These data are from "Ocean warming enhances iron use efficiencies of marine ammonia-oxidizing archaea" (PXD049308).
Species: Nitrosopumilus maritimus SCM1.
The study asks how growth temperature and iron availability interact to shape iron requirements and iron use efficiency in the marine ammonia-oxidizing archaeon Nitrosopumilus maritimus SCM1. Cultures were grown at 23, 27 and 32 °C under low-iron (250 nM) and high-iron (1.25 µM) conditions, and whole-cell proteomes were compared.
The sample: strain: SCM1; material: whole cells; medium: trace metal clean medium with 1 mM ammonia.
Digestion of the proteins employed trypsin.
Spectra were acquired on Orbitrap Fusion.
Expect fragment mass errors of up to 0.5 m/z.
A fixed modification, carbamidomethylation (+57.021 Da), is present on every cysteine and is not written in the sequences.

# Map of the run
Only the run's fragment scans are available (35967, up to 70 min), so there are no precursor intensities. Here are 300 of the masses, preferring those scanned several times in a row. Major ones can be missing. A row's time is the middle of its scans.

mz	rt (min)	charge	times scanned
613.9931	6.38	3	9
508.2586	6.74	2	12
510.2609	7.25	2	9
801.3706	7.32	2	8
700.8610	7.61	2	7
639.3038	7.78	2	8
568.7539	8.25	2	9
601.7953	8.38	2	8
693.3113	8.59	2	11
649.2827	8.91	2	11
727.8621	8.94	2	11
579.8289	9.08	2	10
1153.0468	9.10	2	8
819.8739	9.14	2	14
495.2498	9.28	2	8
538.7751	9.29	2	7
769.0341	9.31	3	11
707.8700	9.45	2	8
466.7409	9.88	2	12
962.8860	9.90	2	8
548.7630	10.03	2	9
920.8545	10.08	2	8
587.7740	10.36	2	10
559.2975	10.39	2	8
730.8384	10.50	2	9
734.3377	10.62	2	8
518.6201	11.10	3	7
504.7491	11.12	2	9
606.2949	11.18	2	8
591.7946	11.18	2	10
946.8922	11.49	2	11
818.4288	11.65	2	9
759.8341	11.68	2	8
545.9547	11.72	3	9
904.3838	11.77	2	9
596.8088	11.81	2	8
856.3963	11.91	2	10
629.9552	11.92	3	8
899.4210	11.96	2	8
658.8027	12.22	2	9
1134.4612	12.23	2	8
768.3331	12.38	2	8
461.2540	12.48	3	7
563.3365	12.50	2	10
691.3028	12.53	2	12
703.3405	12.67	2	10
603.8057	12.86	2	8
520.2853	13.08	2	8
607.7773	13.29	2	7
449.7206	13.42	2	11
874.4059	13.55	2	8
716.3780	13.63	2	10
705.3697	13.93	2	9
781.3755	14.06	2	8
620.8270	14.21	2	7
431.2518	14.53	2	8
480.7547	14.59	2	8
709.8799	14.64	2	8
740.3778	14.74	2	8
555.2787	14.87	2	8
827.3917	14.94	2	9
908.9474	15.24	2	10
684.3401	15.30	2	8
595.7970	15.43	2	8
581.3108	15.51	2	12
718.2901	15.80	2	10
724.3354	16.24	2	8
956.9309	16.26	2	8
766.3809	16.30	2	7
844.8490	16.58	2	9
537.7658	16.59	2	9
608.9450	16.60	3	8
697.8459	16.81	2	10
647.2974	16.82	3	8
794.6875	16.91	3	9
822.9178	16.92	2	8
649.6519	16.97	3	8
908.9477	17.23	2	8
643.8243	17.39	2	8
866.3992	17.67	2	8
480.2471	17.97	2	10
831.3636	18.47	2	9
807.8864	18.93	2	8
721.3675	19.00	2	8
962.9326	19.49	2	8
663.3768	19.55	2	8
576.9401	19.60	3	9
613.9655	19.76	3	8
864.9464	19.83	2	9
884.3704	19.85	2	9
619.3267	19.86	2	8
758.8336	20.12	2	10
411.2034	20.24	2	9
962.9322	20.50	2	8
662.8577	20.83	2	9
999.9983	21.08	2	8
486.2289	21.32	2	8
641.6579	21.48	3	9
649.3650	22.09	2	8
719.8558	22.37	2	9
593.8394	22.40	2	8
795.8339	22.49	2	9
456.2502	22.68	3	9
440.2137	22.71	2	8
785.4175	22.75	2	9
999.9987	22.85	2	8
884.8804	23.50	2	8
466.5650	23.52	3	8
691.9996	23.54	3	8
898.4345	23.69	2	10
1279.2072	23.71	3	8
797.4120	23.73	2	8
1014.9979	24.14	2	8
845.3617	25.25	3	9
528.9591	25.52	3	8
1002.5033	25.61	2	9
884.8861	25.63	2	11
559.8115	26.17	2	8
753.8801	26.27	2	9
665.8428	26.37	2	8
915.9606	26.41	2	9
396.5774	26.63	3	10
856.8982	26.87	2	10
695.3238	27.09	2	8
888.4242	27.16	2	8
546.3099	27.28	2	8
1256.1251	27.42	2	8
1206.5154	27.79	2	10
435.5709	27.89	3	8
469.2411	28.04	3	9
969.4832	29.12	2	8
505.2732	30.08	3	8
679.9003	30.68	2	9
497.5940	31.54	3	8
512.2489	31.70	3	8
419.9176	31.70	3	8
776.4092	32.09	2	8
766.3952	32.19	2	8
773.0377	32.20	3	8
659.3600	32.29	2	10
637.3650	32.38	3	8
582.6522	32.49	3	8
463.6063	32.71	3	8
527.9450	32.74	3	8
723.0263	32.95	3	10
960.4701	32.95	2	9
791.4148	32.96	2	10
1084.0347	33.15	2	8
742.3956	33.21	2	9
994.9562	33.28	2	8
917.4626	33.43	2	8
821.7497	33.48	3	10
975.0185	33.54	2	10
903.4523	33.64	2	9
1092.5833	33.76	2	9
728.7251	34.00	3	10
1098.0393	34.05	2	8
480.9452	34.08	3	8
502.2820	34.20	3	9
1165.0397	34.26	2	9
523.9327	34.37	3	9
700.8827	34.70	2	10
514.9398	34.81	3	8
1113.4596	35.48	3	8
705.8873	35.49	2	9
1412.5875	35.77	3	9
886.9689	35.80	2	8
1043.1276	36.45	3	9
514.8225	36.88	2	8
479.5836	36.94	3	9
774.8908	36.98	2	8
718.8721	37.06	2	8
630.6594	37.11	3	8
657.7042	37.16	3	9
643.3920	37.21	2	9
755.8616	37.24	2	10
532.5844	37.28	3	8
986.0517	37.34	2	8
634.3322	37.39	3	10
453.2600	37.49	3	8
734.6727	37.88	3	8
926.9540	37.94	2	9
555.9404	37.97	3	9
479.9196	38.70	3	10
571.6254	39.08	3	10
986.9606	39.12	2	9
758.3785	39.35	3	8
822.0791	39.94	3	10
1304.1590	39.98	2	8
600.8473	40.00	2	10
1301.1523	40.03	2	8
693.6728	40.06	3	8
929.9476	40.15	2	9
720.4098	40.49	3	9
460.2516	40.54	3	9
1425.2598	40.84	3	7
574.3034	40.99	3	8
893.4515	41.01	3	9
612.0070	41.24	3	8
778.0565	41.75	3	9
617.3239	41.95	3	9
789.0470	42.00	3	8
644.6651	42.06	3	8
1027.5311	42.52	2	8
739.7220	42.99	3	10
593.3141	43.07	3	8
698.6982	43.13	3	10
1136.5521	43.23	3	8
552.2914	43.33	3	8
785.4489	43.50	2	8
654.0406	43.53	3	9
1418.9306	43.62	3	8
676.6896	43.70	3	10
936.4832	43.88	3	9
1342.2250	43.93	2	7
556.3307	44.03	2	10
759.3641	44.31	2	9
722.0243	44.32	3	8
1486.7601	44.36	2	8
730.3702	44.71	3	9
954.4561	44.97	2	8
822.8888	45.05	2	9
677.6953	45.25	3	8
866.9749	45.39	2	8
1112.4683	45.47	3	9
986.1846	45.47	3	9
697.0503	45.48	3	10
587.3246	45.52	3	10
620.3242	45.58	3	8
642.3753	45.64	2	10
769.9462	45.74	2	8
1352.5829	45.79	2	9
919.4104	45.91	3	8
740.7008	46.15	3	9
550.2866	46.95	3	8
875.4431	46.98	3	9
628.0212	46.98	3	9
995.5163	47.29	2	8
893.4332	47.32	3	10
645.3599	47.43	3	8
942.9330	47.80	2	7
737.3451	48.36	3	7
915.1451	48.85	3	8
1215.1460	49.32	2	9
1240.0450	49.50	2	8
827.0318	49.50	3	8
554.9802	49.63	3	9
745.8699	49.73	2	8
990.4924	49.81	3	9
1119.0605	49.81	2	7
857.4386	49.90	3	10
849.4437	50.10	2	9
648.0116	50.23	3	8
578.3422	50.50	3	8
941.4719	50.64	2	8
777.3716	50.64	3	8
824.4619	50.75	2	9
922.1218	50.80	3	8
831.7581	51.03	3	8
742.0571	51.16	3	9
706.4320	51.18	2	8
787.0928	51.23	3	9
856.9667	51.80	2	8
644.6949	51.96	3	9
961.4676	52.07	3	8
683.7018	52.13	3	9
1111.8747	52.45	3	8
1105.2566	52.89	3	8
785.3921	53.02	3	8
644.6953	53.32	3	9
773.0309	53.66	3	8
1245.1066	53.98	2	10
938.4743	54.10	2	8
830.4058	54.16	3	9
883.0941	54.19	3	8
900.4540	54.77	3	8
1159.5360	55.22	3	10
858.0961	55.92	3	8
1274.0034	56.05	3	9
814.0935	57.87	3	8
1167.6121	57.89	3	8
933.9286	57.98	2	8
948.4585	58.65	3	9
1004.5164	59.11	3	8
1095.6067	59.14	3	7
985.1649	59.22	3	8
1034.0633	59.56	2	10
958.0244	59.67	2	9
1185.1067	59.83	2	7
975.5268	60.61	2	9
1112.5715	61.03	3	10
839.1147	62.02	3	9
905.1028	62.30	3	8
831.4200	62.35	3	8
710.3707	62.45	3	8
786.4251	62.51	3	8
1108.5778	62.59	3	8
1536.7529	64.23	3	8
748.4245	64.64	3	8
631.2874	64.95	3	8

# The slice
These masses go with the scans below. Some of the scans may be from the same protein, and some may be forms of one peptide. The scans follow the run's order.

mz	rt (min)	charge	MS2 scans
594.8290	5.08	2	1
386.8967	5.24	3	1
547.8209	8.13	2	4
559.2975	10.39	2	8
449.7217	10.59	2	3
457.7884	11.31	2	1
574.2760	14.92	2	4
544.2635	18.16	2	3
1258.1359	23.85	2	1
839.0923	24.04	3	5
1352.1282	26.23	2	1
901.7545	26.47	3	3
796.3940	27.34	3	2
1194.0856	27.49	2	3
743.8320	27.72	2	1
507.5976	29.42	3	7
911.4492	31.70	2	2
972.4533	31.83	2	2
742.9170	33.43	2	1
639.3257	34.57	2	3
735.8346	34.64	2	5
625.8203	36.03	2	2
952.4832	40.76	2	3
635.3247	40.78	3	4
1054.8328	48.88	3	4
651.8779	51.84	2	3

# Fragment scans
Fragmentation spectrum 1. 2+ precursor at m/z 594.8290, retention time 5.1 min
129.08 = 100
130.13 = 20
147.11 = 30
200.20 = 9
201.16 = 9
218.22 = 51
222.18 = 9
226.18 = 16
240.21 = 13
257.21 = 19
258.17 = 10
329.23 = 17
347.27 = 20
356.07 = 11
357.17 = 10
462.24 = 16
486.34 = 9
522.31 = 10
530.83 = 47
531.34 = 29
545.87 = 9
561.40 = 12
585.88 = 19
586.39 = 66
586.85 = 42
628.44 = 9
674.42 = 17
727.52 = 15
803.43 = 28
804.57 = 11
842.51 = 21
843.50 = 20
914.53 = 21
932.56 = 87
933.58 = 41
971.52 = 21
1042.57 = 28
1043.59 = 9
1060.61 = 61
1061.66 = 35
Leading candidate: KKEELVDEAK
Confidence: 0.99
Other contenders: none close
From: Uncharacterized protein (Nmar_1396, A9A3N0)
Peaks accounted for: y1 (147.11), y2 (218.22), y3 (347.27), y4 (462.24), y5 (561.40), y6 (674.42), y7 (803.43), y8 (932.56), y9 (1060.61), y9^2 (530.83), b2 (257.21), b5 (628.44), b6 (727.52), b7 (842.51), b8 (971.52), b8^2 (486.34), b9 (1042.57), y1-H2O (129.08), y2-H2O (200.20), y3-H2O (329.23), y8-H2O (914.53), b2-NH3 (240.21), precursor-H2O^2 (585.88), y7 M+1 (804.57), y8 M+1 (933.58), y9 M+1 (1061.66)

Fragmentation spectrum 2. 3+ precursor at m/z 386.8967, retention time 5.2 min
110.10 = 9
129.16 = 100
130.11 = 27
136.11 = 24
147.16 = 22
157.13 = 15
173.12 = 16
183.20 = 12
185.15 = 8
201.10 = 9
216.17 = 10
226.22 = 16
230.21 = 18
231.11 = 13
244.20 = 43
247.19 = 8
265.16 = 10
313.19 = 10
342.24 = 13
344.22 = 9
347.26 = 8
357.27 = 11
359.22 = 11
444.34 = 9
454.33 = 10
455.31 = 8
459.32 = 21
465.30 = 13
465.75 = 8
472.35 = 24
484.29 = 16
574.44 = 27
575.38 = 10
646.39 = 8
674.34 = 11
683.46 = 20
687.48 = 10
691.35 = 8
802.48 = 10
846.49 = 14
Leading candidate: KTEILDSKPK
Confidence: 0.99
Other contenders: none close
From: Uncharacterized protein (Nmar_1396, A9A3N0)
Peaks accounted for: y1 (147.16), y2 (244.20), y4 (459.32), y5 (574.44), y6 (687.48), y6^2 (344.22), y8^2 (465.30), b2 (230.21), b3 (359.22), b4 (472.35), y1-H2O (129.16), y2-H2O (226.22), b4-H2O (454.33), a4 (444.34), y5 M+1 (575.38)

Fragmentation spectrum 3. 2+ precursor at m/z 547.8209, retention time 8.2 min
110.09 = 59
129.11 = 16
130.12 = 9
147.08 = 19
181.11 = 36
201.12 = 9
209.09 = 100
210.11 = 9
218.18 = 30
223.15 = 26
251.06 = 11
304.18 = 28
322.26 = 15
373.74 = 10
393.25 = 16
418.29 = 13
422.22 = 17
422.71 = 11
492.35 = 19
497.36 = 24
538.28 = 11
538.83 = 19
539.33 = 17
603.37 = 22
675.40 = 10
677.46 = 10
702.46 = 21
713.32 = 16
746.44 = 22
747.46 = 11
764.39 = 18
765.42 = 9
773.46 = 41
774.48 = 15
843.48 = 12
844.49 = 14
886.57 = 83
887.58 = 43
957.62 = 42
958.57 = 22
Leading candidate: HALAVGQSIAK
Confidence: 0.99
Other contenders: none close
From: DUF726 domain-containing protein (Nmar_0962, A9A2E7)
Peaks accounted for: y1 (147.08), y2 (218.18), y4 (418.29), y6 (603.37), y7 (702.46), y8 (773.46), y9 (886.57), y10 (957.62), b2 (209.09), b3 (322.26), b4 (393.25), b5 (492.35), b7 (677.46), b8 (764.39), y1-H2O (129.11), y2-NH3 (201.12), b3-H2O (304.18), b8-H2O (746.44), a2 (181.11), precursor-H2O^2 (538.83), b8-H2O M+1 (747.46), b8 M+1 (765.42), y8 M+1 (774.48), y9 M+1 (887.58), y10 M+1 (958.57)

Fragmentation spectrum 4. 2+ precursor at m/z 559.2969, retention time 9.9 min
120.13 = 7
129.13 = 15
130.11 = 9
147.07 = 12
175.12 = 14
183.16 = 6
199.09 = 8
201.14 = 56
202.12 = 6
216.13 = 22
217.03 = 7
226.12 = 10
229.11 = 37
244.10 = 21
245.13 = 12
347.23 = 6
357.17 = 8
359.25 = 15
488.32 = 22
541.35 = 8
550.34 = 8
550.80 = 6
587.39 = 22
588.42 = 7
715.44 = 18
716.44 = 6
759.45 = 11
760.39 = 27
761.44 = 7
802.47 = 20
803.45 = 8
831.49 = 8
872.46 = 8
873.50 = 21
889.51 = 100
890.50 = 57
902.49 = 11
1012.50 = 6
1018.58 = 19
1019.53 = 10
Leading candidate: VESSQVEALR
Confidence: 0.99
Other contenders: none close
From: Transcriptional regulator, AsnC family (Nmar_1524, A9A4W6)
Peaks accounted for: y1 (175.12), y3 (359.25), y4 (488.32), y5 (587.39), y6 (715.44), y7 (802.47), y8 (889.51), y9 (1018.58), b2 (229.11), b7 (759.45), y8-NH3 (872.46), a2 (201.14), precursor-H2O^2 (550.34), y5 M+1 (588.42), y6 M+1 (716.44), y7 M+1 (803.45), y8 M+1 (890.50), y9 M+1 (1019.53)

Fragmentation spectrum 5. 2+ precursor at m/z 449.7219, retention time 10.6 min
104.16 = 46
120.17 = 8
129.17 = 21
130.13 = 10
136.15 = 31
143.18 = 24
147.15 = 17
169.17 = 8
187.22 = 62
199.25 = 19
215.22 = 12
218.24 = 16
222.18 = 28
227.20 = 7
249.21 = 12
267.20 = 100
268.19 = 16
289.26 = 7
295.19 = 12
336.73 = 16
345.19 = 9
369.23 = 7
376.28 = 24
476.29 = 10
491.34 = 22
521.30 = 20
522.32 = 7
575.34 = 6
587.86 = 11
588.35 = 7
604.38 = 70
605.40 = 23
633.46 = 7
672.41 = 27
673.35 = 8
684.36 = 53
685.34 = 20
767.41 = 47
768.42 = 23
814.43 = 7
Leading candidate: MYLDSAAK
Confidence: 0.99
Other contenders: none close
From: Uncharacterized protein (Nmar_1164, A9A5Q5)
Peaks accounted for: y1 (147.15), y2 (218.24), y3 (289.26), y4 (376.28), y5 (491.34), y6 (604.38), y7 (767.41), b2 (295.19), y1-H2O (129.17), a2 (267.20), imm(Y) (136.15), y6 M+1 (605.40), y7 M+1 (768.42)

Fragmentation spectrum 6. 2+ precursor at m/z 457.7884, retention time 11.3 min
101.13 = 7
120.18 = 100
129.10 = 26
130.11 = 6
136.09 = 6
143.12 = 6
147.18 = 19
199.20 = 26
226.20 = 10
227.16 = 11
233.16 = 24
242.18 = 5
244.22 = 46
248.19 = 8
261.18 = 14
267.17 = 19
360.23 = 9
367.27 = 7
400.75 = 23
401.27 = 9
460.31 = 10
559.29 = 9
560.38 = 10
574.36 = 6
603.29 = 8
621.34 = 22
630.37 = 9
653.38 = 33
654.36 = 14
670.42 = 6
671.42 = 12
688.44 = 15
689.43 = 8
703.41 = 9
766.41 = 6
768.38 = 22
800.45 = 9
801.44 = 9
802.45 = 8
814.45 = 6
Leading candidate: LLQTVVNK
Confidence: 0.99
Other contenders: none close
From: DUF726 domain-containing protein (Nmar_0962, A9A2E7)
Peaks accounted for: y1 (147.18), y2 (261.18), y3 (360.23), y5 (560.38), y6 (688.44), y7 (801.44), y7^2 (401.27), b2 (227.16), b7 (768.38), y1-H2O (129.10), y2-NH3 (244.22), y6-H2O (670.42), y6-NH3 (671.42), a2 (199.20), y6 M+1 (689.43)

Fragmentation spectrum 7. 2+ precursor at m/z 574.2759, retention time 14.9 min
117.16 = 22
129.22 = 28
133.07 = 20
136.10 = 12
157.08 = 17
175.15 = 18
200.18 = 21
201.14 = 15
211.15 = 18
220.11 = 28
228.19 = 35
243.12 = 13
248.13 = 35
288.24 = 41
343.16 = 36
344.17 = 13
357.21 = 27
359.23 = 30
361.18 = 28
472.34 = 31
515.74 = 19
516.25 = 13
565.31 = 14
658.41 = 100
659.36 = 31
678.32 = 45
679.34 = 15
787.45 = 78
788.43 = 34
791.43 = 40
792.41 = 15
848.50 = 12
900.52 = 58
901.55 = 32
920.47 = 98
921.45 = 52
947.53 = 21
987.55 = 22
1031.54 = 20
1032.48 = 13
Leading candidate: CSLEGEISPR
Confidence: 0.99
Other contenders: none close
From: Uncharacterized protein (Nmar_1396, A9A3N0)
Peaks accounted for: y1 (175.15), y3 (359.23), y4 (472.34), y6 (658.41), y7 (787.45), y8 (900.52), y9 (987.55), b2 (248.13), b3 (361.18), y1-H2O (157.08), b3-H2O (343.16), a1 (133.07), a2 (220.11), precursor-H2O^2 (565.31), y6 M+1 (659.36), y7 M+1 (788.43), y8 M+1 (901.55)

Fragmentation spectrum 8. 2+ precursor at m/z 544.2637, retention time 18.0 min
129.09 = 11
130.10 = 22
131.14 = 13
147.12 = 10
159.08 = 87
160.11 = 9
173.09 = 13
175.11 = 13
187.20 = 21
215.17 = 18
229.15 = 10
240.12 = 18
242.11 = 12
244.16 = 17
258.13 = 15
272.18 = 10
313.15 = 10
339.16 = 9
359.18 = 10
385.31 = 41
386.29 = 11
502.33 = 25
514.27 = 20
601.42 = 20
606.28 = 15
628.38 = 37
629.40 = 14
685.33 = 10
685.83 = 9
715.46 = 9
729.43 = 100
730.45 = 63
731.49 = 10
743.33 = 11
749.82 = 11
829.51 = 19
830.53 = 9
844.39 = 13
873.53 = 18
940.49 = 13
Leading candidate: DGWTNEPLR
Confidence: 0.99
Other contenders: none close
From: PEFG-CTERM sorting domain-containing protein (Nmar_1684, A9A2Q3)
Peaks accounted for: y1 (175.11), y3 (385.31), y4 (514.27), y5 (628.38), y6 (729.43), b2 (173.09), b3 (359.18), b6-H2O (685.33), imm(W) (159.08), y3 M+1 (386.29), y5 M+1 (629.40)

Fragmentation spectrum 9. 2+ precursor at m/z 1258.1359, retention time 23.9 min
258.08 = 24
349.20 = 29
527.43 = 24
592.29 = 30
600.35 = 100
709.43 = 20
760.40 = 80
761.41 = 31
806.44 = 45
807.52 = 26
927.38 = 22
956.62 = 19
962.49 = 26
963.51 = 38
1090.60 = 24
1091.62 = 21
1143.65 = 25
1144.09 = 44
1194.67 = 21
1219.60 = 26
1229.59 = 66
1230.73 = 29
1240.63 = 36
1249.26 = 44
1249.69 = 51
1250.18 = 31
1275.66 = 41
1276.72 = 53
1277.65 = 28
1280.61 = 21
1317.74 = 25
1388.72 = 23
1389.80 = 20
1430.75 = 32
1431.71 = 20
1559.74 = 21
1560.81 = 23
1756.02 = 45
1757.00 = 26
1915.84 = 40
Leading candidate: KTPISTQSIENSPCLVCPVEQK
Confidence: 0.90
Other contenders: none close
From: Uncharacterized protein (Nmar_1396, A9A3N0)
Peaks accounted for: y5 (600.35), y6 (760.40), y10 (1229.59), y12 (1430.75), y13 (1559.74), y20^2 (1143.65), b5 (527.43), b9 (956.62), b16 (1756.02), b17 (1915.84), y2-NH3 (258.08), precursor-H2O^2 (1249.26), y6 M+1 (761.41), y10 M+1 (1230.73), y12 M+1 (1431.71), y13 M+1 (1560.81), b16 M+1 (1757.00)

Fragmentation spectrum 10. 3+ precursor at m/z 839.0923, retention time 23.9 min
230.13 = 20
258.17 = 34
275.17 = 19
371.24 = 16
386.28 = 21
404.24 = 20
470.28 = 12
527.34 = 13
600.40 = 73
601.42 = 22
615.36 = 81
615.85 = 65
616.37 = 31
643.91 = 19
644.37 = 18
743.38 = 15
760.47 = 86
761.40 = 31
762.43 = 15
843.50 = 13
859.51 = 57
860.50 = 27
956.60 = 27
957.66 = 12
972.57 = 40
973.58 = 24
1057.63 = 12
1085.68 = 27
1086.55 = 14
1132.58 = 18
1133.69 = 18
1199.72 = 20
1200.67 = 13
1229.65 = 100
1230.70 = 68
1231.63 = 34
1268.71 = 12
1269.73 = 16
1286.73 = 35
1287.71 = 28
The same neutral mass as scan 9, in a different charge state and at about the same time. Recurring here: that scan's b5, b9, y5, y6 and y10.
Leading candidate: KTPISTQSIENSPCLVCPVEQK
Confidence: 0.99
Other contenders: none close
From: Uncharacterized protein (Nmar_1396, A9A3N0)
Peaks accounted for: y2 (275.17), y3 (404.24), y5 (600.40), y6 (760.47), y7 (859.51), y8 (972.57), y9 (1132.58), y10 (1229.65), y10^2 (615.36), b2 (230.13), b5 (527.34), b8 (843.50), b9 (956.60), b10 (1085.68), b11 (1199.72), b12 (1286.73), b12^2 (643.91), y2-NH3 (258.17), y3-H2O (386.28), y6-NH3 (743.38), b12-H2O (1268.71), b12-NH3 (1269.73), a10 (1057.63), y5 M+1 (601.42), y6 M+1 (761.40), y7 M+1 (860.50), b9 M+1 (957.66), y8 M+1 (973.58), b10 M+1 (1086.55), b11 M+1 (1200.67), y10 M+1 (1230.70), b12 M+1 (1287.71)

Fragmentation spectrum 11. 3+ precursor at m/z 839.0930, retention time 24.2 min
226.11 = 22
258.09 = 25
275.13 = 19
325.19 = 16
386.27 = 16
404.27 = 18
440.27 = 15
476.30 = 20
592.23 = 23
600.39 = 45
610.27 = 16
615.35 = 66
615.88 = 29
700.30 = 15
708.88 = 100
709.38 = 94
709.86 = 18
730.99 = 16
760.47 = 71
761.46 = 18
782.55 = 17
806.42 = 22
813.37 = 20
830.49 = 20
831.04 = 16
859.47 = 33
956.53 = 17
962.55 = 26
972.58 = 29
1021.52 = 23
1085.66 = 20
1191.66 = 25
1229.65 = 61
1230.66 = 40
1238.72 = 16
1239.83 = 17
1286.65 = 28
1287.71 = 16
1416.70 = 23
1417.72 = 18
Same neutral mass as scan 9, at another charge and at about the same time. Recurring here: scan 9's b9, y5, y6 and y10.
Leading candidate: KTPISTQSIENSPCLVCPVEQK
Confidence: 0.90
Other contenders: none close
From: Uncharacterized protein (Nmar_1396, A9A3N0)
Peaks accounted for: y2 (275.13), y3 (404.27), y5 (600.39), y6 (760.47), y7 (859.47), y8 (972.58), y10 (1229.65), y10^2 (615.35), b4 (440.27), b9 (956.53), b10 (1085.66), b12 (1286.65), y2-NH3 (258.09), y3-H2O (386.27), y6 M+1 (761.46), y10 M+1 (1230.66), b12 M+1 (1287.71)

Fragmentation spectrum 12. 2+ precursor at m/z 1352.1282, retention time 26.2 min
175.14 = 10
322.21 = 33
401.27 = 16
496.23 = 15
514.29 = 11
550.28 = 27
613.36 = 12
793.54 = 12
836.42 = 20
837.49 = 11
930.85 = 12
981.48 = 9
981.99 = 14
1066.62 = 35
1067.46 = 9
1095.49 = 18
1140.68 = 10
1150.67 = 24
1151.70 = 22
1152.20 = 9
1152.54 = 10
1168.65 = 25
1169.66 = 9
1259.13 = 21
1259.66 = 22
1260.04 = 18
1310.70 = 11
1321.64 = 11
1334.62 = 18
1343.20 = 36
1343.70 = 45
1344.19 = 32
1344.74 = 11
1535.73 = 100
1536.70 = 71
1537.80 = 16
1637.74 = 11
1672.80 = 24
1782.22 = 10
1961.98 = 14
Leading candidate: ADLTLVETTSHPQEDTEGNDVEFR
Confidence: 0.99
Other contenders: none close
From: PEFG-CTERM sorting domain-containing protein (Nmar_1684, A9A2Q3)
Peaks accounted for: y1 (175.14), y2 (322.21), y4 (550.28), y7 (836.42), y9 (1066.62), y11 (1310.70), y13 (1535.73), y14 (1672.80), y16^2 (930.85), y17 (1961.98), y17^2 (981.48), y19^2 (1095.49), y20^2 (1152.20), y22^2 (1259.13), b4 (401.27), b5 (514.29), b6 (613.36), b11 (1168.65), b15 (1637.74), b5-H2O (496.23), b11-H2O (1150.67), a11 (1140.68), precursor-H2O^2 (1343.20), y7 M+1 (837.49), y9 M+1 (1067.46), b11 M+1 (1169.66), y13 M+1 (1536.70)

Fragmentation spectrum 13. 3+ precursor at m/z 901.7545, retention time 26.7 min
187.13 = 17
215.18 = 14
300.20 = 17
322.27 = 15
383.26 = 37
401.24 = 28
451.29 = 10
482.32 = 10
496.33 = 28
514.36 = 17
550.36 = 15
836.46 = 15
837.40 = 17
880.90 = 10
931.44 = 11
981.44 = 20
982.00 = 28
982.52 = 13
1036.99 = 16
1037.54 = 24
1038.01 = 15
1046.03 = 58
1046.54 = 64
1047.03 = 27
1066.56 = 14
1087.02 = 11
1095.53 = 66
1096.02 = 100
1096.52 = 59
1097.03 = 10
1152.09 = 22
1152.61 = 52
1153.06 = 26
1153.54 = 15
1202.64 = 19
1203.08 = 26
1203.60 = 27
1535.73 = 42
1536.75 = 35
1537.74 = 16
The same neutral mass as scan 12, at another charge and at about the same time. Recurring here: scan 12's y2, y4, y7, y9, y13, y17^2, y19^2 and y20^2.
Leading candidate: ADLTLVETTSHPQEDTEGNDVEFR
Confidence: 0.99
Other contenders: none close
From: PEFG-CTERM sorting domain-containing protein (Nmar_1684, A9A2Q3)
Peaks accounted for: y2 (322.27), y3 (451.29), y4 (550.36), y7 (836.46), y9 (1066.56), y13 (1535.73), y17^2 (981.44), y18^2 (1046.03), y19^2 (1095.53), y20^2 (1152.09), y21^2 (1202.64), b2 (187.13), b3 (300.20), b4 (401.24), b5 (514.36), y18-H2O^2 (1036.99), b4-H2O (383.26), b5-H2O (496.33), y13 M+1 (1536.75)

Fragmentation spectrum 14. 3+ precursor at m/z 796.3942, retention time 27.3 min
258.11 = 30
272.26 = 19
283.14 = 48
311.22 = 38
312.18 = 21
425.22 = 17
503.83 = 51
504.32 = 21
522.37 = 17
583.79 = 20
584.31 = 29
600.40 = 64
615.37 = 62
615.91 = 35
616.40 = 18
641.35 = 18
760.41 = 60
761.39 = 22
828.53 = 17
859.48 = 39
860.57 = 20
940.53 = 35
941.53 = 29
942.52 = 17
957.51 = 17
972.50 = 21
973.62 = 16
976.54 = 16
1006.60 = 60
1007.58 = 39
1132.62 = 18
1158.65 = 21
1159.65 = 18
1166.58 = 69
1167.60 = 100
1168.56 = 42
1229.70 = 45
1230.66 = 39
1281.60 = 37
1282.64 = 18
Against scan 10, this peptide measures about 128.09 Da lighter. Recurring here: that scan's y5, y6, y7, y8, y9, y10 and y10^2. Moved by the same mass: that scan's b9 to 828.53 (b8 here), b10 to 957.51 (b9 here), b12 to 1158.65 (b11 here).
Leading candidate: TPISTQSIENSPCLVCPVEQK
Confidence: 0.90
Other contenders: none close
From: Uncharacterized protein (Nmar_1396, A9A3N0)
Peaks accounted for: y5 (600.40), y6 (760.41), y7 (859.48), y8 (972.50), y9 (1132.62), y10 (1229.70), y10^2 (615.37), b8 (828.53), b9 (957.51), b11 (1158.65), b9-NH3 (940.53), y6 M+1 (761.39), y7 M+1 (860.57), y8 M+1 (973.62), b11 M+1 (1159.65), y10 M+1 (1230.66)

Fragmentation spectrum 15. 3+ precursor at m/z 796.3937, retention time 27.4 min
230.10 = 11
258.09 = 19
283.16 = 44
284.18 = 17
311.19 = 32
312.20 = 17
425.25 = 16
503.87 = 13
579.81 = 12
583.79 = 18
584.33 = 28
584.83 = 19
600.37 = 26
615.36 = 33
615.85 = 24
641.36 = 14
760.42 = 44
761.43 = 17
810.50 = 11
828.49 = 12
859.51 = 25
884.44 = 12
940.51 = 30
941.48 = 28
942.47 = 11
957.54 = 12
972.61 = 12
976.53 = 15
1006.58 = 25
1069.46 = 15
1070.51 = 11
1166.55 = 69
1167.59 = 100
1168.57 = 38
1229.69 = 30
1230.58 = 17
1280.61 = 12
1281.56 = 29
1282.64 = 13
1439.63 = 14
Same precursor as scan 14 and at about the same time. Shared peaks include scan 14's b8, b9, y5, y6, y7, y8, y10 and y10^2.
Leading candidate: TPISTQSIENSPCLVCPVEQK
Confidence: 0.90
Other contenders: none close
From: Uncharacterized protein (Nmar_1396, A9A3N0)
Peaks accounted for: y5 (600.37), y6 (760.42), y7 (859.51), y8 (972.61), y10 (1229.69), y10^2 (615.36), b8 (828.49), b9 (957.54), b11^2 (579.81), b8-H2O (810.50), b9-NH3 (940.51), y6 M+1 (761.43), y10 M+1 (1230.58)

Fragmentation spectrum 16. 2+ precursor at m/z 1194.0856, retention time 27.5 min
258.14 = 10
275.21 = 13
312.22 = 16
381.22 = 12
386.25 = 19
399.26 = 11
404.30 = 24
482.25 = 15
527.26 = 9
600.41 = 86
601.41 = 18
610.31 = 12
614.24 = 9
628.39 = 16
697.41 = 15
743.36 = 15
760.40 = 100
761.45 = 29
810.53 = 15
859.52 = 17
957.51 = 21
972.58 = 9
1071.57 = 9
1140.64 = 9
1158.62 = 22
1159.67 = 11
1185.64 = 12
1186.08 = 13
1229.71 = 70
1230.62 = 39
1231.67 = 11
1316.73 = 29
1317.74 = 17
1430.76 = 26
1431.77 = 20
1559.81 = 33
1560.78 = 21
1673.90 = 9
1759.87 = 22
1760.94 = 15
The same neutral mass as scan 15, in a different charge state and at about the same time. Recurring here: scan 15's b9, y5, y6, y7, y8 and y10.
Leading candidate: TPISTQSIENSPCLVCPVEQK
Confidence: 0.99
Other contenders: none close
From: Uncharacterized protein (Nmar_1396, A9A3N0)
Peaks accounted for: y2 (275.21), y3 (404.30), y5 (600.41), y6 (760.40), y7 (859.52), y8 (972.58), y10 (1229.71), y11 (1316.73), y12 (1430.76), y13 (1559.81), y15 (1759.87), b3 (312.22), b4 (399.26), b6 (628.39), b9 (957.51), b10 (1071.57), b11 (1158.62), y2-NH3 (258.14), y3-H2O (386.25), y6-NH3 (743.36), b4-H2O (381.22), b5-H2O (482.25), b6-H2O (610.31), b7-H2O (697.41), b8-H2O (810.53), b11-H2O (1140.64), y5 M+1 (601.41), y6 M+1 (761.45), b11 M+1 (1159.67), y10 M+1 (1230.62), y11 M+1 (1317.74), y12 M+1 (1431.77), y13 M+1 (1560.78), y15 M+1 (1760.94)

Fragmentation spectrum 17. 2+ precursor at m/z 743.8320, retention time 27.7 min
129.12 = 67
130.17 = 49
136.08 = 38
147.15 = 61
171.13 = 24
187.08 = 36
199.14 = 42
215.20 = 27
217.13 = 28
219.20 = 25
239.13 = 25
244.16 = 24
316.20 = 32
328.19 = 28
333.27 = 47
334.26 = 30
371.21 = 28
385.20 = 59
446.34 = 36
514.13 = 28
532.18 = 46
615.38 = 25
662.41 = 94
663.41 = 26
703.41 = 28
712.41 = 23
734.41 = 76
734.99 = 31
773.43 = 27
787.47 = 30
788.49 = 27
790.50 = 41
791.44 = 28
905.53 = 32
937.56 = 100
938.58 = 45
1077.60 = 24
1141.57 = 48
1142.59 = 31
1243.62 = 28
Leading candidate: ESEGM(+15.99)FQSELWK
Confidence: 0.99
Other contenders: none close
From: Uncharacterized protein (Nmar_1396, A9A3N0)
Peaks accounted for: y1 (147.15), y2 (333.27), y3 (446.34), y5 (662.41), y6 (790.50), y7 (937.56), y9 (1141.57), b2 (217.13), y1-H2O (129.12), y2-NH3 (316.20), y6-NH3 (773.43), b2-H2O (199.14), b3-H2O (328.19), b4-H2O (385.20), b5-H2O (532.18), precursor-H2O^2 (734.41), y5 M+1 (663.41), y7 M+1 (938.58), y9 M+1 (1142.59)

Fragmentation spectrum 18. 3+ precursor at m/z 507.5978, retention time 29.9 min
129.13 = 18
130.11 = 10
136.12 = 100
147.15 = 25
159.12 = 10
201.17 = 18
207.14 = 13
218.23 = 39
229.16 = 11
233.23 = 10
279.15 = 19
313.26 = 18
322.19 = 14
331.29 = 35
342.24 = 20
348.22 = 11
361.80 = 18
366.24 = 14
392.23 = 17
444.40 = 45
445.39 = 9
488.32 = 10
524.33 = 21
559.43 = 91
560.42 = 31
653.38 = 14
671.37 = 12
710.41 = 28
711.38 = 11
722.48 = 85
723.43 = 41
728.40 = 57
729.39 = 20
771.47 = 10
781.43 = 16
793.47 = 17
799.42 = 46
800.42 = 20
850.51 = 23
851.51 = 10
Leading candidate: EVHGTFGAYDILAK
Confidence: 0.99
Other contenders: none close
From: Transcriptional regulator, AsnC family (Nmar_1524, A9A4W6)
Peaks accounted for: y1 (147.15), y2 (218.23), y3 (331.29), y4 (444.40), y5 (559.43), y6 (722.48), y6^2 (361.80), y7 (793.47), y8 (850.51), b2 (229.16), b3 (366.24), b5 (524.33), b6 (671.37), b7 (728.40), b8 (799.42), y1-H2O (129.13), y3-H2O (313.26), b3-H2O (348.22), b6-H2O (653.38), b7-H2O (710.41), b8-H2O (781.43), a2 or y2-NH3 (201.17), imm(Y) (136.12), y4 M+1 (445.39), y5 M+1 (560.42), b7-H2O M+1 (711.38), y6 M+1 (723.43), b7 M+1 (729.39), b8 M+1 (800.42), y8 M+1 (851.51)

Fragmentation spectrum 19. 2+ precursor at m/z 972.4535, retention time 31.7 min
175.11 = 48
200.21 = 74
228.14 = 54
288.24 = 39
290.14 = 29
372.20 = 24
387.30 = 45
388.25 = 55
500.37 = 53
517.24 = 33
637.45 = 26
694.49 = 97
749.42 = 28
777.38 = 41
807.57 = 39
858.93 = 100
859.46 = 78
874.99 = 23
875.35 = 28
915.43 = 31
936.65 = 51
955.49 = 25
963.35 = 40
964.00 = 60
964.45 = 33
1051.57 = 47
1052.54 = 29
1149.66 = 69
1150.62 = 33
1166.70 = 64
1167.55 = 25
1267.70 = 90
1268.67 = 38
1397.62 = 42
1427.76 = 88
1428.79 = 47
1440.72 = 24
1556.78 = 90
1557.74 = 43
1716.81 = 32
Leading candidate: NLCECTDDELGHLVIR
Confidence: 0.99
Other contenders: none close
From: Uncharacterized protein (Nmar_1164, A9A5Q5)
Peaks accounted for: y1 (175.11), y2 (288.24), y3 (387.30), y4 (500.37), y5 (637.45), y6 (694.49), y7 (807.57), y8 (936.65), y9 (1051.57), y10 (1166.70), y11 (1267.70), y12 (1427.76), y13 (1556.78), y14 (1716.81), y14^2 (858.93), y15^2 (915.43), b2 (228.14), b3 (388.25), b4 (517.24), b7-H2O (875.35), a2 (200.21), precursor-H2O^2 (963.35), y9 M+1 (1052.54), y10 M+1 (1167.55), y11 M+1 (1268.67), y12 M+1 (1428.79)

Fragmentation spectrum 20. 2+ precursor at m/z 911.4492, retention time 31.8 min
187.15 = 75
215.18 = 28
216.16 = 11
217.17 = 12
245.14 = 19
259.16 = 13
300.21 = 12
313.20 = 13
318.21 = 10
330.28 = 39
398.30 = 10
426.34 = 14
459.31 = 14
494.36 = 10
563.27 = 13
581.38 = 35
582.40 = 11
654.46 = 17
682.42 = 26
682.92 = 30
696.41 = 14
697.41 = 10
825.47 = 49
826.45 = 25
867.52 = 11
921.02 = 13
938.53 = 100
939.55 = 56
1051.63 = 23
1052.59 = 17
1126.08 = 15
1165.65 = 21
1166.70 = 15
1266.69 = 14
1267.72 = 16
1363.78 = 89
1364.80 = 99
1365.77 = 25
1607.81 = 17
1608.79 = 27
Leading candidate: TIDEPTNIIEDSGVYR
Confidence: 0.99
Other contenders: none close
From: PEFG-CTERM sorting domain-containing protein (Nmar_1684, A9A2Q3)
Peaks accounted for: y4 (494.36), y5 (581.38), y6 (696.41), y7 (825.47), y8 (938.53), y9 (1051.63), y10 (1165.65), y11 (1266.69), y12 (1363.78), y12^2 (682.42), y14 (1607.81), b2 (215.18), b3 (330.28), b4 (459.31), y5-H2O (563.27), b3-NH3 (313.20), b8-NH3 (867.52), a2 (187.15), y5 M+1 (582.40), y7 M+1 (826.45), y8 M+1 (939.55), y9 M+1 (1052.59), y10 M+1 (1166.70)

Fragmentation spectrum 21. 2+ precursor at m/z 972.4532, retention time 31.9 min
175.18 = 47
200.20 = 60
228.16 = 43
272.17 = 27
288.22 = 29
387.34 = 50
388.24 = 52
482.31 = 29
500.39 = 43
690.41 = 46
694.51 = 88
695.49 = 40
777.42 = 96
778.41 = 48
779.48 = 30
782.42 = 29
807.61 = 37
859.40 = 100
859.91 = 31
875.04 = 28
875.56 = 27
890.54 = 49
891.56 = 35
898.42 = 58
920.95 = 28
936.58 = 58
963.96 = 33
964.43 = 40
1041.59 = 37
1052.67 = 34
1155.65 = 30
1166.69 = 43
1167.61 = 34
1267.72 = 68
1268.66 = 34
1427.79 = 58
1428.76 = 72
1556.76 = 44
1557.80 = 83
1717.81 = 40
Same precursor as scan 19 and at about the same time. Shared peaks include scan 19's y4, y6, y7, y8, y10, y11, y12 and y13.
Leading candidate: NLCECTDDELGHLVIR
Confidence: 0.99
Other contenders: none close
From: Uncharacterized protein (Nmar_1164, A9A5Q5)
Peaks accounted for: y1 (175.18), y2 (288.22), y3 (387.34), y4 (500.39), y6 (694.51), y7 (807.61), y8 (936.58), y10 (1166.69), y11 (1267.72), y12 (1427.79), y13 (1556.76), b2 (228.16), b3 (388.24), b13 (1557.80), y4-H2O (482.31), b7-H2O (875.56), a2 (200.20), y6 M+1 (695.49), y10 M+1 (1167.61), y11 M+1 (1268.66)

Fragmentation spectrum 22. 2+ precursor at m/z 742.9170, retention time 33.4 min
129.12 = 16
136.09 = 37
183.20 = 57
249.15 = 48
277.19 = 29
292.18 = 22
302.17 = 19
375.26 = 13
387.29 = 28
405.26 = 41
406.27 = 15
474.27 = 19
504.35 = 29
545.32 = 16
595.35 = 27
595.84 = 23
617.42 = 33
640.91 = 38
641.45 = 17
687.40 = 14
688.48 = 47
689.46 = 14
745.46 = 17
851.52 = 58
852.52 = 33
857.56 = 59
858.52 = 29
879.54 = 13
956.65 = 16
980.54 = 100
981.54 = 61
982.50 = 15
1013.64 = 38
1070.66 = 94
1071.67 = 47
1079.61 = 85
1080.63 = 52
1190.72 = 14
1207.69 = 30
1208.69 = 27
Leading candidate: FGPIGGVLGAAAGAGAAK
Confidence: 0.99
Other contenders: none close
From: Uncharacterized protein (Nmar_1164, A9A5Q5)
Peaks accounted for: y6 (474.27), y7 (545.32), y9 (687.40), y11 (857.56), y12 (956.65), y13 (1013.64), y14 (1070.66), y16^2 (640.91), b3 (302.17), y1-H2O (129.12), b10-H2O (851.52), a4 (387.29), b10-H2O M+1 (852.52), y11 M+1 (858.52), y14 M+1 (1071.67)

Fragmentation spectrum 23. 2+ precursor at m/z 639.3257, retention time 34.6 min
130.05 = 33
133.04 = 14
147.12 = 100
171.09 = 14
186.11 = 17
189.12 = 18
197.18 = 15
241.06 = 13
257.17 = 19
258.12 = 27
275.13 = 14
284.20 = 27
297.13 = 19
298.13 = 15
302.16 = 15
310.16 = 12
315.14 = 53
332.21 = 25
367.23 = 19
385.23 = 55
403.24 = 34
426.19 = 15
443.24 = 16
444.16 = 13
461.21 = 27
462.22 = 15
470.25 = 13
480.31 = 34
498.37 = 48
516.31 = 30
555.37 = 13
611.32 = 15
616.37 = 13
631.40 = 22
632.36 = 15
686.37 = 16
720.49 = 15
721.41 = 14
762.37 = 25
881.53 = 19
Leading candidate: STLTLMGIEGQQ
Confidence: 0.99
Other contenders: none close
From: Transcriptional regulator, AsnC family (Nmar_1524, A9A4W6)
Peaks accounted for: y1 (147.12), y2 (275.13), y3 (332.21), y4 (461.21), y6 (631.40), y7 (762.37), b2 (189.12), b3 (302.16), b4 (403.24), b5 (516.31), y1-NH3 (130.05), y2-H2O (257.17), y2-NH3 (258.12), y3-NH3 (315.14), y4-H2O (443.24), b2-H2O (171.09), b3-H2O (284.20), b4-H2O (385.23), b5-H2O (498.37), b7-H2O (686.37)

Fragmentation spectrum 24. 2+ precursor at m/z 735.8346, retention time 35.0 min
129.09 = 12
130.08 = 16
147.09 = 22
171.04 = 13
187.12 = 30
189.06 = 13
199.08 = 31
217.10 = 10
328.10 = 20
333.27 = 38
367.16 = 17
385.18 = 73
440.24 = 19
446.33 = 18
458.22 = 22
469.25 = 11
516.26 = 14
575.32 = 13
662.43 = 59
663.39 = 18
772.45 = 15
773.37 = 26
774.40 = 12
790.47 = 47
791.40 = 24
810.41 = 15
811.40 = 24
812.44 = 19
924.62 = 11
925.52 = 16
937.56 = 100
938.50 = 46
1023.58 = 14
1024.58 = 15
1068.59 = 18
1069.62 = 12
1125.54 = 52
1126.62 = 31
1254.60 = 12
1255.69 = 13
Compared with scan 17, this peptide measures about 15.99 Da lighter. Recurring here: that scan's b2, y1, y2, y3, y5, y6 and y7. Shifted by that mass: that scan's y9 to 1125.54.
Leading candidate: ESEGMFQSELWK
Confidence: 0.99
Other contenders: none close
From: Uncharacterized protein (Nmar_1396, A9A3N0)
Peaks accounted for: y1 (147.09), y2 (333.27), y3 (446.33), y4 (575.32), y5 (662.43), y6 (790.47), y7 (937.56), y7^2 (469.25), y8 (1068.59), y9 (1125.54), y10 (1254.60), b2 (217.10), y1-H2O (129.09), y1-NH3 (130.08), y6-H2O (772.45), y6-NH3 (773.37), b2-H2O (199.08), b3-H2O (328.10), b4-H2O (385.18), b5-H2O (516.26), a2 (189.06), y5 M+1 (663.39), y6-NH3 M+1 (774.40), y7 M+1 (938.50), y8 M+1 (1069.62), y9 M+1 (1126.62)

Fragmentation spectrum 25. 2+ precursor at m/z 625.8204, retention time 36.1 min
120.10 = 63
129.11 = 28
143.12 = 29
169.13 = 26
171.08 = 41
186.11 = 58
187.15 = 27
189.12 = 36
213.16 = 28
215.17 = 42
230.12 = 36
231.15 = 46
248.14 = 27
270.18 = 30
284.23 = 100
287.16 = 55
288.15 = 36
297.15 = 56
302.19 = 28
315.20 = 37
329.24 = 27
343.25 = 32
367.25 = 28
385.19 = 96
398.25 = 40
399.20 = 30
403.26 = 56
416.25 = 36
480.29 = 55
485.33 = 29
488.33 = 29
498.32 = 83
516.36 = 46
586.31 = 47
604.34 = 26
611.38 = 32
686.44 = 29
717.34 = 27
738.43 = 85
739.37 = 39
Leading candidate: STLTLMGIEGQT
Confidence: 0.99
Other contenders: none close
From: a variant or close relative of Transcriptional regulator, AsnC family (Nmar_1524, A9A4W6)
Peaks accounted for: y1 (120.10), y2 (248.14), y6 (604.34), b2 (189.12), b3 (302.19), b4 (403.26), b5 (516.36), y7-H2O (717.34), b2-H2O (171.08), b3-H2O (284.23), b4-H2O (385.19), b5-H2O (498.32), b7-H2O (686.44), a5 (488.33)

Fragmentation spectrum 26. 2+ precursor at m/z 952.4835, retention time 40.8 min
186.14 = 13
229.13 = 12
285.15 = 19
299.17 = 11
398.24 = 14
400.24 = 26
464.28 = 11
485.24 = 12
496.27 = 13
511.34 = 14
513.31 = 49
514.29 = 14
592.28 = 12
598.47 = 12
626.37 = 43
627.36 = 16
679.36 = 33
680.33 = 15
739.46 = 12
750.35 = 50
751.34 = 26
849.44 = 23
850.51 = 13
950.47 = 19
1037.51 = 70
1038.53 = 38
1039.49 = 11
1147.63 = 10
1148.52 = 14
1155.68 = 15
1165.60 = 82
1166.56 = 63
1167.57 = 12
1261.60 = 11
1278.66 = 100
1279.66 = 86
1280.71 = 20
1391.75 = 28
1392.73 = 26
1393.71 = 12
Leading candidate: IDVGQIIQSTVASQCER
Confidence: 0.99
Other contenders: none close
From: Uncharacterized protein (Nmar_1164, A9A5Q5)
Peaks accounted for: y3 (464.28), y4 (592.28), y5 (679.36), y6 (750.35), y7 (849.44), y8 (950.47), y9 (1037.51), y10 (1165.60), y11 (1278.66), y12 (1391.75), b2 (229.13), b5 (513.31), b6 (626.37), b7 (739.46), y10-H2O (1147.63), y10-NH3 (1148.52), y11-NH3 (1261.60), b5-NH3 (496.27), a5 (485.24), a6 (598.47), b5 M+1 (514.29), b6 M+1 (627.36), y5 M+1 (680.33), y6 M+1 (751.34), y9 M+1 (1038.53), y10 M+1 (1166.56), y11 M+1 (1279.66), y12 M+1 (1392.73)

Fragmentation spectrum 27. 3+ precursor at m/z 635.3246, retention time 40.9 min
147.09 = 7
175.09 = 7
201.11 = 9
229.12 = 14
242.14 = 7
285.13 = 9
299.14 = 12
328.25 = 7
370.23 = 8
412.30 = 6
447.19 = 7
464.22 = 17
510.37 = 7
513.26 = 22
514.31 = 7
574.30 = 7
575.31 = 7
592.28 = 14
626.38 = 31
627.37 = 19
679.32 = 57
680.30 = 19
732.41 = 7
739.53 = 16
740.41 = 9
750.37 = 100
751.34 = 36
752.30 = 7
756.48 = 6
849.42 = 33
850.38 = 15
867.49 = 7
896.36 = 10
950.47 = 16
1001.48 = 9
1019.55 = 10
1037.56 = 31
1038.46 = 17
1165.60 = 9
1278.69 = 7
Same neutral mass as scan 26, at another charge and at about the same time. Recurring here: that scan's y4, y5, y6, y7, y8, y9, y10 and y11.
Leading candidate: IDVGQIIQSTVASQCER
Confidence: 0.99
Other contenders: none close
From: Uncharacterized protein (Nmar_1164, A9A5Q5)
Peaks accounted for: y1 (175.09), y3 (464.22), y4 (592.28), y5 (679.32), y6 (750.37), y7 (849.42), y8 (950.47), y9 (1037.56), y10 (1165.60), y11 (1278.69), y16^2 (896.36), b2 (229.12), b3 (328.25), b5 (513.26), b6 (626.38), b7 (739.53), b7^2 (370.23), b8 (867.49), y3-NH3 (447.19), y6-H2O (732.41), y9-H2O^2 (510.37), a2 (201.11), b5 M+1 (514.31), y5 M+1 (680.30), b7 M+1 (740.41), y6 M+1 (751.34), y7 M+1 (850.38), y9 M+1 (1038.46)

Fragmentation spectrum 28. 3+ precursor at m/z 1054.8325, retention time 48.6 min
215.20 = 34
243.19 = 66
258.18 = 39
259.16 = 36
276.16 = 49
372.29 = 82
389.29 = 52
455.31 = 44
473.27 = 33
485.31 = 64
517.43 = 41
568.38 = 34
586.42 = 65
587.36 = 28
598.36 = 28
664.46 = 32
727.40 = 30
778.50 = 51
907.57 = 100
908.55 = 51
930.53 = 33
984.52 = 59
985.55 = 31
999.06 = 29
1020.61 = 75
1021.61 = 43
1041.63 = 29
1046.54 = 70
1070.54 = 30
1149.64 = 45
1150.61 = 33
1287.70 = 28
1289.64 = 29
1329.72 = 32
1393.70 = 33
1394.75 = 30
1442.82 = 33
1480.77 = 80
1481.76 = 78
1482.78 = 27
Leading candidate: IEELTPEEELEEQLSDEEIENFQIEK
Confidence: 0.99
Other contenders: none close
From: Uncharacterized protein (Nmar_1396, A9A3N0)
Peaks accounted for: y2 (276.16), y3 (389.29), y4 (517.43), y5 (664.46), y6 (778.50), y7 (907.57), y8 (1020.61), y9 (1149.64), y11 (1393.70), y12 (1480.77), b2 (243.19), b3 (372.29), b4 (485.31), b5 (586.42), b9 (1070.54), b5-H2O (568.38), a2 (215.20), b5 M+1 (587.36), y7 M+1 (908.55), y8 M+1 (1021.61), y9 M+1 (1150.61), y11 M+1 (1394.75), y12 M+1 (1481.76)

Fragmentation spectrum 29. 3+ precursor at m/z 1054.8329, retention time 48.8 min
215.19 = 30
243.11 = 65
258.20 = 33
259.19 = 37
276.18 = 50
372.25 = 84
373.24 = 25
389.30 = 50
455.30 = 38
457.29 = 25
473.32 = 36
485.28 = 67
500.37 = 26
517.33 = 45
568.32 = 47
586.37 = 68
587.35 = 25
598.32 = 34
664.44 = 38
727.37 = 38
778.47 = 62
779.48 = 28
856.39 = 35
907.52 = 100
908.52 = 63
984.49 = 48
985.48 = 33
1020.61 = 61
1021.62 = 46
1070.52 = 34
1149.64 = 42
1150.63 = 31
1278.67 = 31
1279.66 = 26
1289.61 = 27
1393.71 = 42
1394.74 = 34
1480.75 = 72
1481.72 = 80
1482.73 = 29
The same precursor as scan 28 and at about the same time. Shared peaks include that scan's y4, y5, y6, y7, y8, y9, y11 and y12.
Leading candidate: IEELTPEEELEEQLSDEEIENFQIEK
Confidence: 0.99
Other contenders: none close
From: Uncharacterized protein (Nmar_1396, A9A3N0)
Peaks accounted for: y2 (276.18), y3 (389.30), y4 (517.33), y5 (664.44), y6 (778.47), y7 (907.52), y8 (1020.61), y9 (1149.64), y10 (1278.67), y11 (1393.71), y12 (1480.75), b2 (243.11), b3 (372.25), b4 (485.28), b5 (586.37), b9 (1070.52), y4-NH3 (500.37), b5-H2O (568.32), a2 (215.19), a4 (457.29), y4^2 or y2-NH3 (259.19), b3 M+1 (373.24), b5 M+1 (587.35), y6 M+1 (779.48), y7 M+1 (908.52), y8 M+1 (1021.62), y9 M+1 (1150.63), y10 M+1 (1279.66), y11 M+1 (1394.74), y12 M+1 (1481.72)

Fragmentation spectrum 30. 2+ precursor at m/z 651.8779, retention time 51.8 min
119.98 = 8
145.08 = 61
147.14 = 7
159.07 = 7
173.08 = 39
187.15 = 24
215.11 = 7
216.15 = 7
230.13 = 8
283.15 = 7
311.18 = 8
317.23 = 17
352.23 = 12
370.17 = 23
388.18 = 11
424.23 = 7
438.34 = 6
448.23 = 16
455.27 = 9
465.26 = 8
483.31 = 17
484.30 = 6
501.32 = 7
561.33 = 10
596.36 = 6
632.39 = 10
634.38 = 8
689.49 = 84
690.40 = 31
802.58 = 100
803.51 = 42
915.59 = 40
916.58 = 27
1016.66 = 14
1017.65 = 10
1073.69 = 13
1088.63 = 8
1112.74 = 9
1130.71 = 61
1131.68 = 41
Leading candidate: TAGGTILGALMGLK
Confidence: 0.99
Other contenders: none close
From: Uncharacterized protein (Nmar_1164, A9A5Q5)
Peaks accounted for: y1 (147.14), y3 (317.23), y4 (448.23), y5 (561.33), y6 (632.39), y7 (689.49), y8 (802.58), y9 (915.59), y10 (1016.66), y11 (1073.69), y12 (1130.71), b2 (173.08), b3 (230.13), b5 (388.18), b6 (501.32), y12-H2O (1112.74), b5-H2O (370.17), b6-H2O (483.31), b7-H2O (596.36), a2 (145.08), y7 M+1 (690.40), y8 M+1 (803.51), y9 M+1 (916.58), y10 M+1 (1017.65), y12 M+1 (1131.68)

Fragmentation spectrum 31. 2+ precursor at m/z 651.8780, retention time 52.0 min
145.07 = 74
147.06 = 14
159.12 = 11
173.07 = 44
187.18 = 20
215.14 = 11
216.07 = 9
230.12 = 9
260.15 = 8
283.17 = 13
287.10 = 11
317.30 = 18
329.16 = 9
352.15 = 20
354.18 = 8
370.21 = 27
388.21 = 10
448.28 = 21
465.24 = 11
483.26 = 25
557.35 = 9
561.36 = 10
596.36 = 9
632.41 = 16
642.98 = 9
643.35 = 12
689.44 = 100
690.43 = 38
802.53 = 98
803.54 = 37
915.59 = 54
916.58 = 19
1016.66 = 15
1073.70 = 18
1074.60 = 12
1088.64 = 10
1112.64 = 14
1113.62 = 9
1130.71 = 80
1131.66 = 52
The same precursor as scan 30 and at about the same time. The peaks in common include scan 30's y5, y6, y7, y8, y9, y10, y11 and y12.
Leading candidate: TAGGTILGALMGLK
Confidence: 0.99
Other contenders: none close
From: Uncharacterized protein (Nmar_1164, A9A5Q5)
Peaks accounted for: y1 (147.06), y2 (260.15), y3 (317.30), y4 (448.28), y5 (561.36), y6 (632.41), y7 (689.44), y8 (802.53), y9 (915.59), y10 (1016.66), y11 (1073.70), y12 (1130.71), b2 (173.07), b3 (230.12), b4 (287.10), b5 (388.21), y12-H2O (1112.64), b5-H2O (370.21), b6-H2O (483.26), b7-H2O (596.36), a2 (145.07), precursor-H2O^2 (642.98), y7 M+1 (690.43), y8 M+1 (803.54), y9 M+1 (916.58), y11 M+1 (1074.60), y12 M+1 (1131.66)

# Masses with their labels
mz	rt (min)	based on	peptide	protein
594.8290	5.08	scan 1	KKEELVDEAK	Uncharacterized protein (A9A3N0)
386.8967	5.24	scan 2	KTEILDSKPK	Uncharacterized protein (A9A3N0)
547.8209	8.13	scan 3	HALAVGQSIAK	DUF726 domain-containing protein (A9A2E7)
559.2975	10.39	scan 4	VESSQVEALR	Transcriptional regulator, AsnC family (A9A4W6)
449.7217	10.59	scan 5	MYLDSAAK	Uncharacterized protein (A9A5Q5)
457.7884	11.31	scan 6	LLQTVVNK	DUF726 domain-containing protein (A9A2E7)
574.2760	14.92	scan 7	CSLEGEISPR	Uncharacterized protein (A9A3N0)
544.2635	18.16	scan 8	DGWTNEPLR	PEFG-CTERM sorting domain-containing protein (A9A2Q3)
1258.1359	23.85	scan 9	KTPISTQSIENSPCLVCPVEQK	Uncharacterized protein (A9A3N0)
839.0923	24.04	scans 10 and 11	KTPISTQSIENSPCLVCPVEQK	Uncharacterized protein (A9A3N0)
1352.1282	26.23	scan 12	ADLTLVETTSHPQEDTEGNDVEFR	PEFG-CTERM sorting domain-containing protein (A9A2Q3)
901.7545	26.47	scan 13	ADLTLVETTSHPQEDTEGNDVEFR	PEFG-CTERM sorting domain-containing protein (A9A2Q3)
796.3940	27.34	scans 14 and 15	TPISTQSIENSPCLVCPVEQK	Uncharacterized protein (A9A3N0)
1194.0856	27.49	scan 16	TPISTQSIENSPCLVCPVEQK	Uncharacterized protein (A9A3N0)
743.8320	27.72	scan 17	ESEGM(+15.99)FQSELWK	Uncharacterized protein (A9A3N0)
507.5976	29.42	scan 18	EVHGTFGAYDILAK	Transcriptional regulator, AsnC family (A9A4W6)
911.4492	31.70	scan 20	TIDEPTNIIEDSGVYR	PEFG-CTERM sorting domain-containing protein (A9A2Q3)
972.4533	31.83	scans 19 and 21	NLCECTDDELGHLVIR	Uncharacterized protein (A9A5Q5)
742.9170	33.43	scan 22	FGPIGGVLGAAAGAGAAK	Uncharacterized protein (A9A5Q5)
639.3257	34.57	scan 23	STLTLMGIEGQQ	Transcriptional regulator, AsnC family (A9A4W6)
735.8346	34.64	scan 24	ESEGMFQSELWK	Uncharacterized protein (A9A3N0)
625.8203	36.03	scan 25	STLTLMGIEGQT	a variant or close relative of Transcriptional regulator, AsnC family (A9A4W6)
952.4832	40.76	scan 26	IDVGQIIQSTVASQCER	Uncharacterized protein (A9A5Q5)
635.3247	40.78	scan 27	IDVGQIIQSTVASQCER	Uncharacterized protein (A9A5Q5)
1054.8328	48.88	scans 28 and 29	IEELTPEEELEEQLSDEEIENFQIEK	Uncharacterized protein (A9A3N0)
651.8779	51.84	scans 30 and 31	TAGGTILGALMGLK	Uncharacterized protein (A9A5Q5)

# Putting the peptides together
- Scans 1, 2, 7, 9, 10, 11, 14, 15, 16, 17, 24, 28 and 29: 7 peptides of Uncharacterized protein (Nmar_1396, A9A3N0). These scans cover residues 4-13, 25-34, 145-170, 188-199 and 240-271 of its 291 residues.
- Scans 3 and 6: 2 peptides of DUF726 domain-containing protein (Nmar_0962, A9A2E7). These scans cover residues 97-107 and 181-188 of its 250 residues.
- Scans 4, 18, 23 and 25: 4 peptides of Transcriptional regulator, AsnC family (Nmar_1524, A9A4W6) or of its close relatives.
- Scans 5, 19, 21, 22, 26, 27, 30 and 31: 5 peptides of Uncharacterized protein (Nmar_1164, A9A5Q5). These scans cover residues 1-8, 13-29, 95-126 and 133-148 of its 158 residues.
- Scans 8, 12, 13 and 20: 3 peptides of PEFG-CTERM sorting domain-containing protein (Nmar_1684, A9A2Q3). These scans cover residues 156-195 and 354-362 of its 457 residues.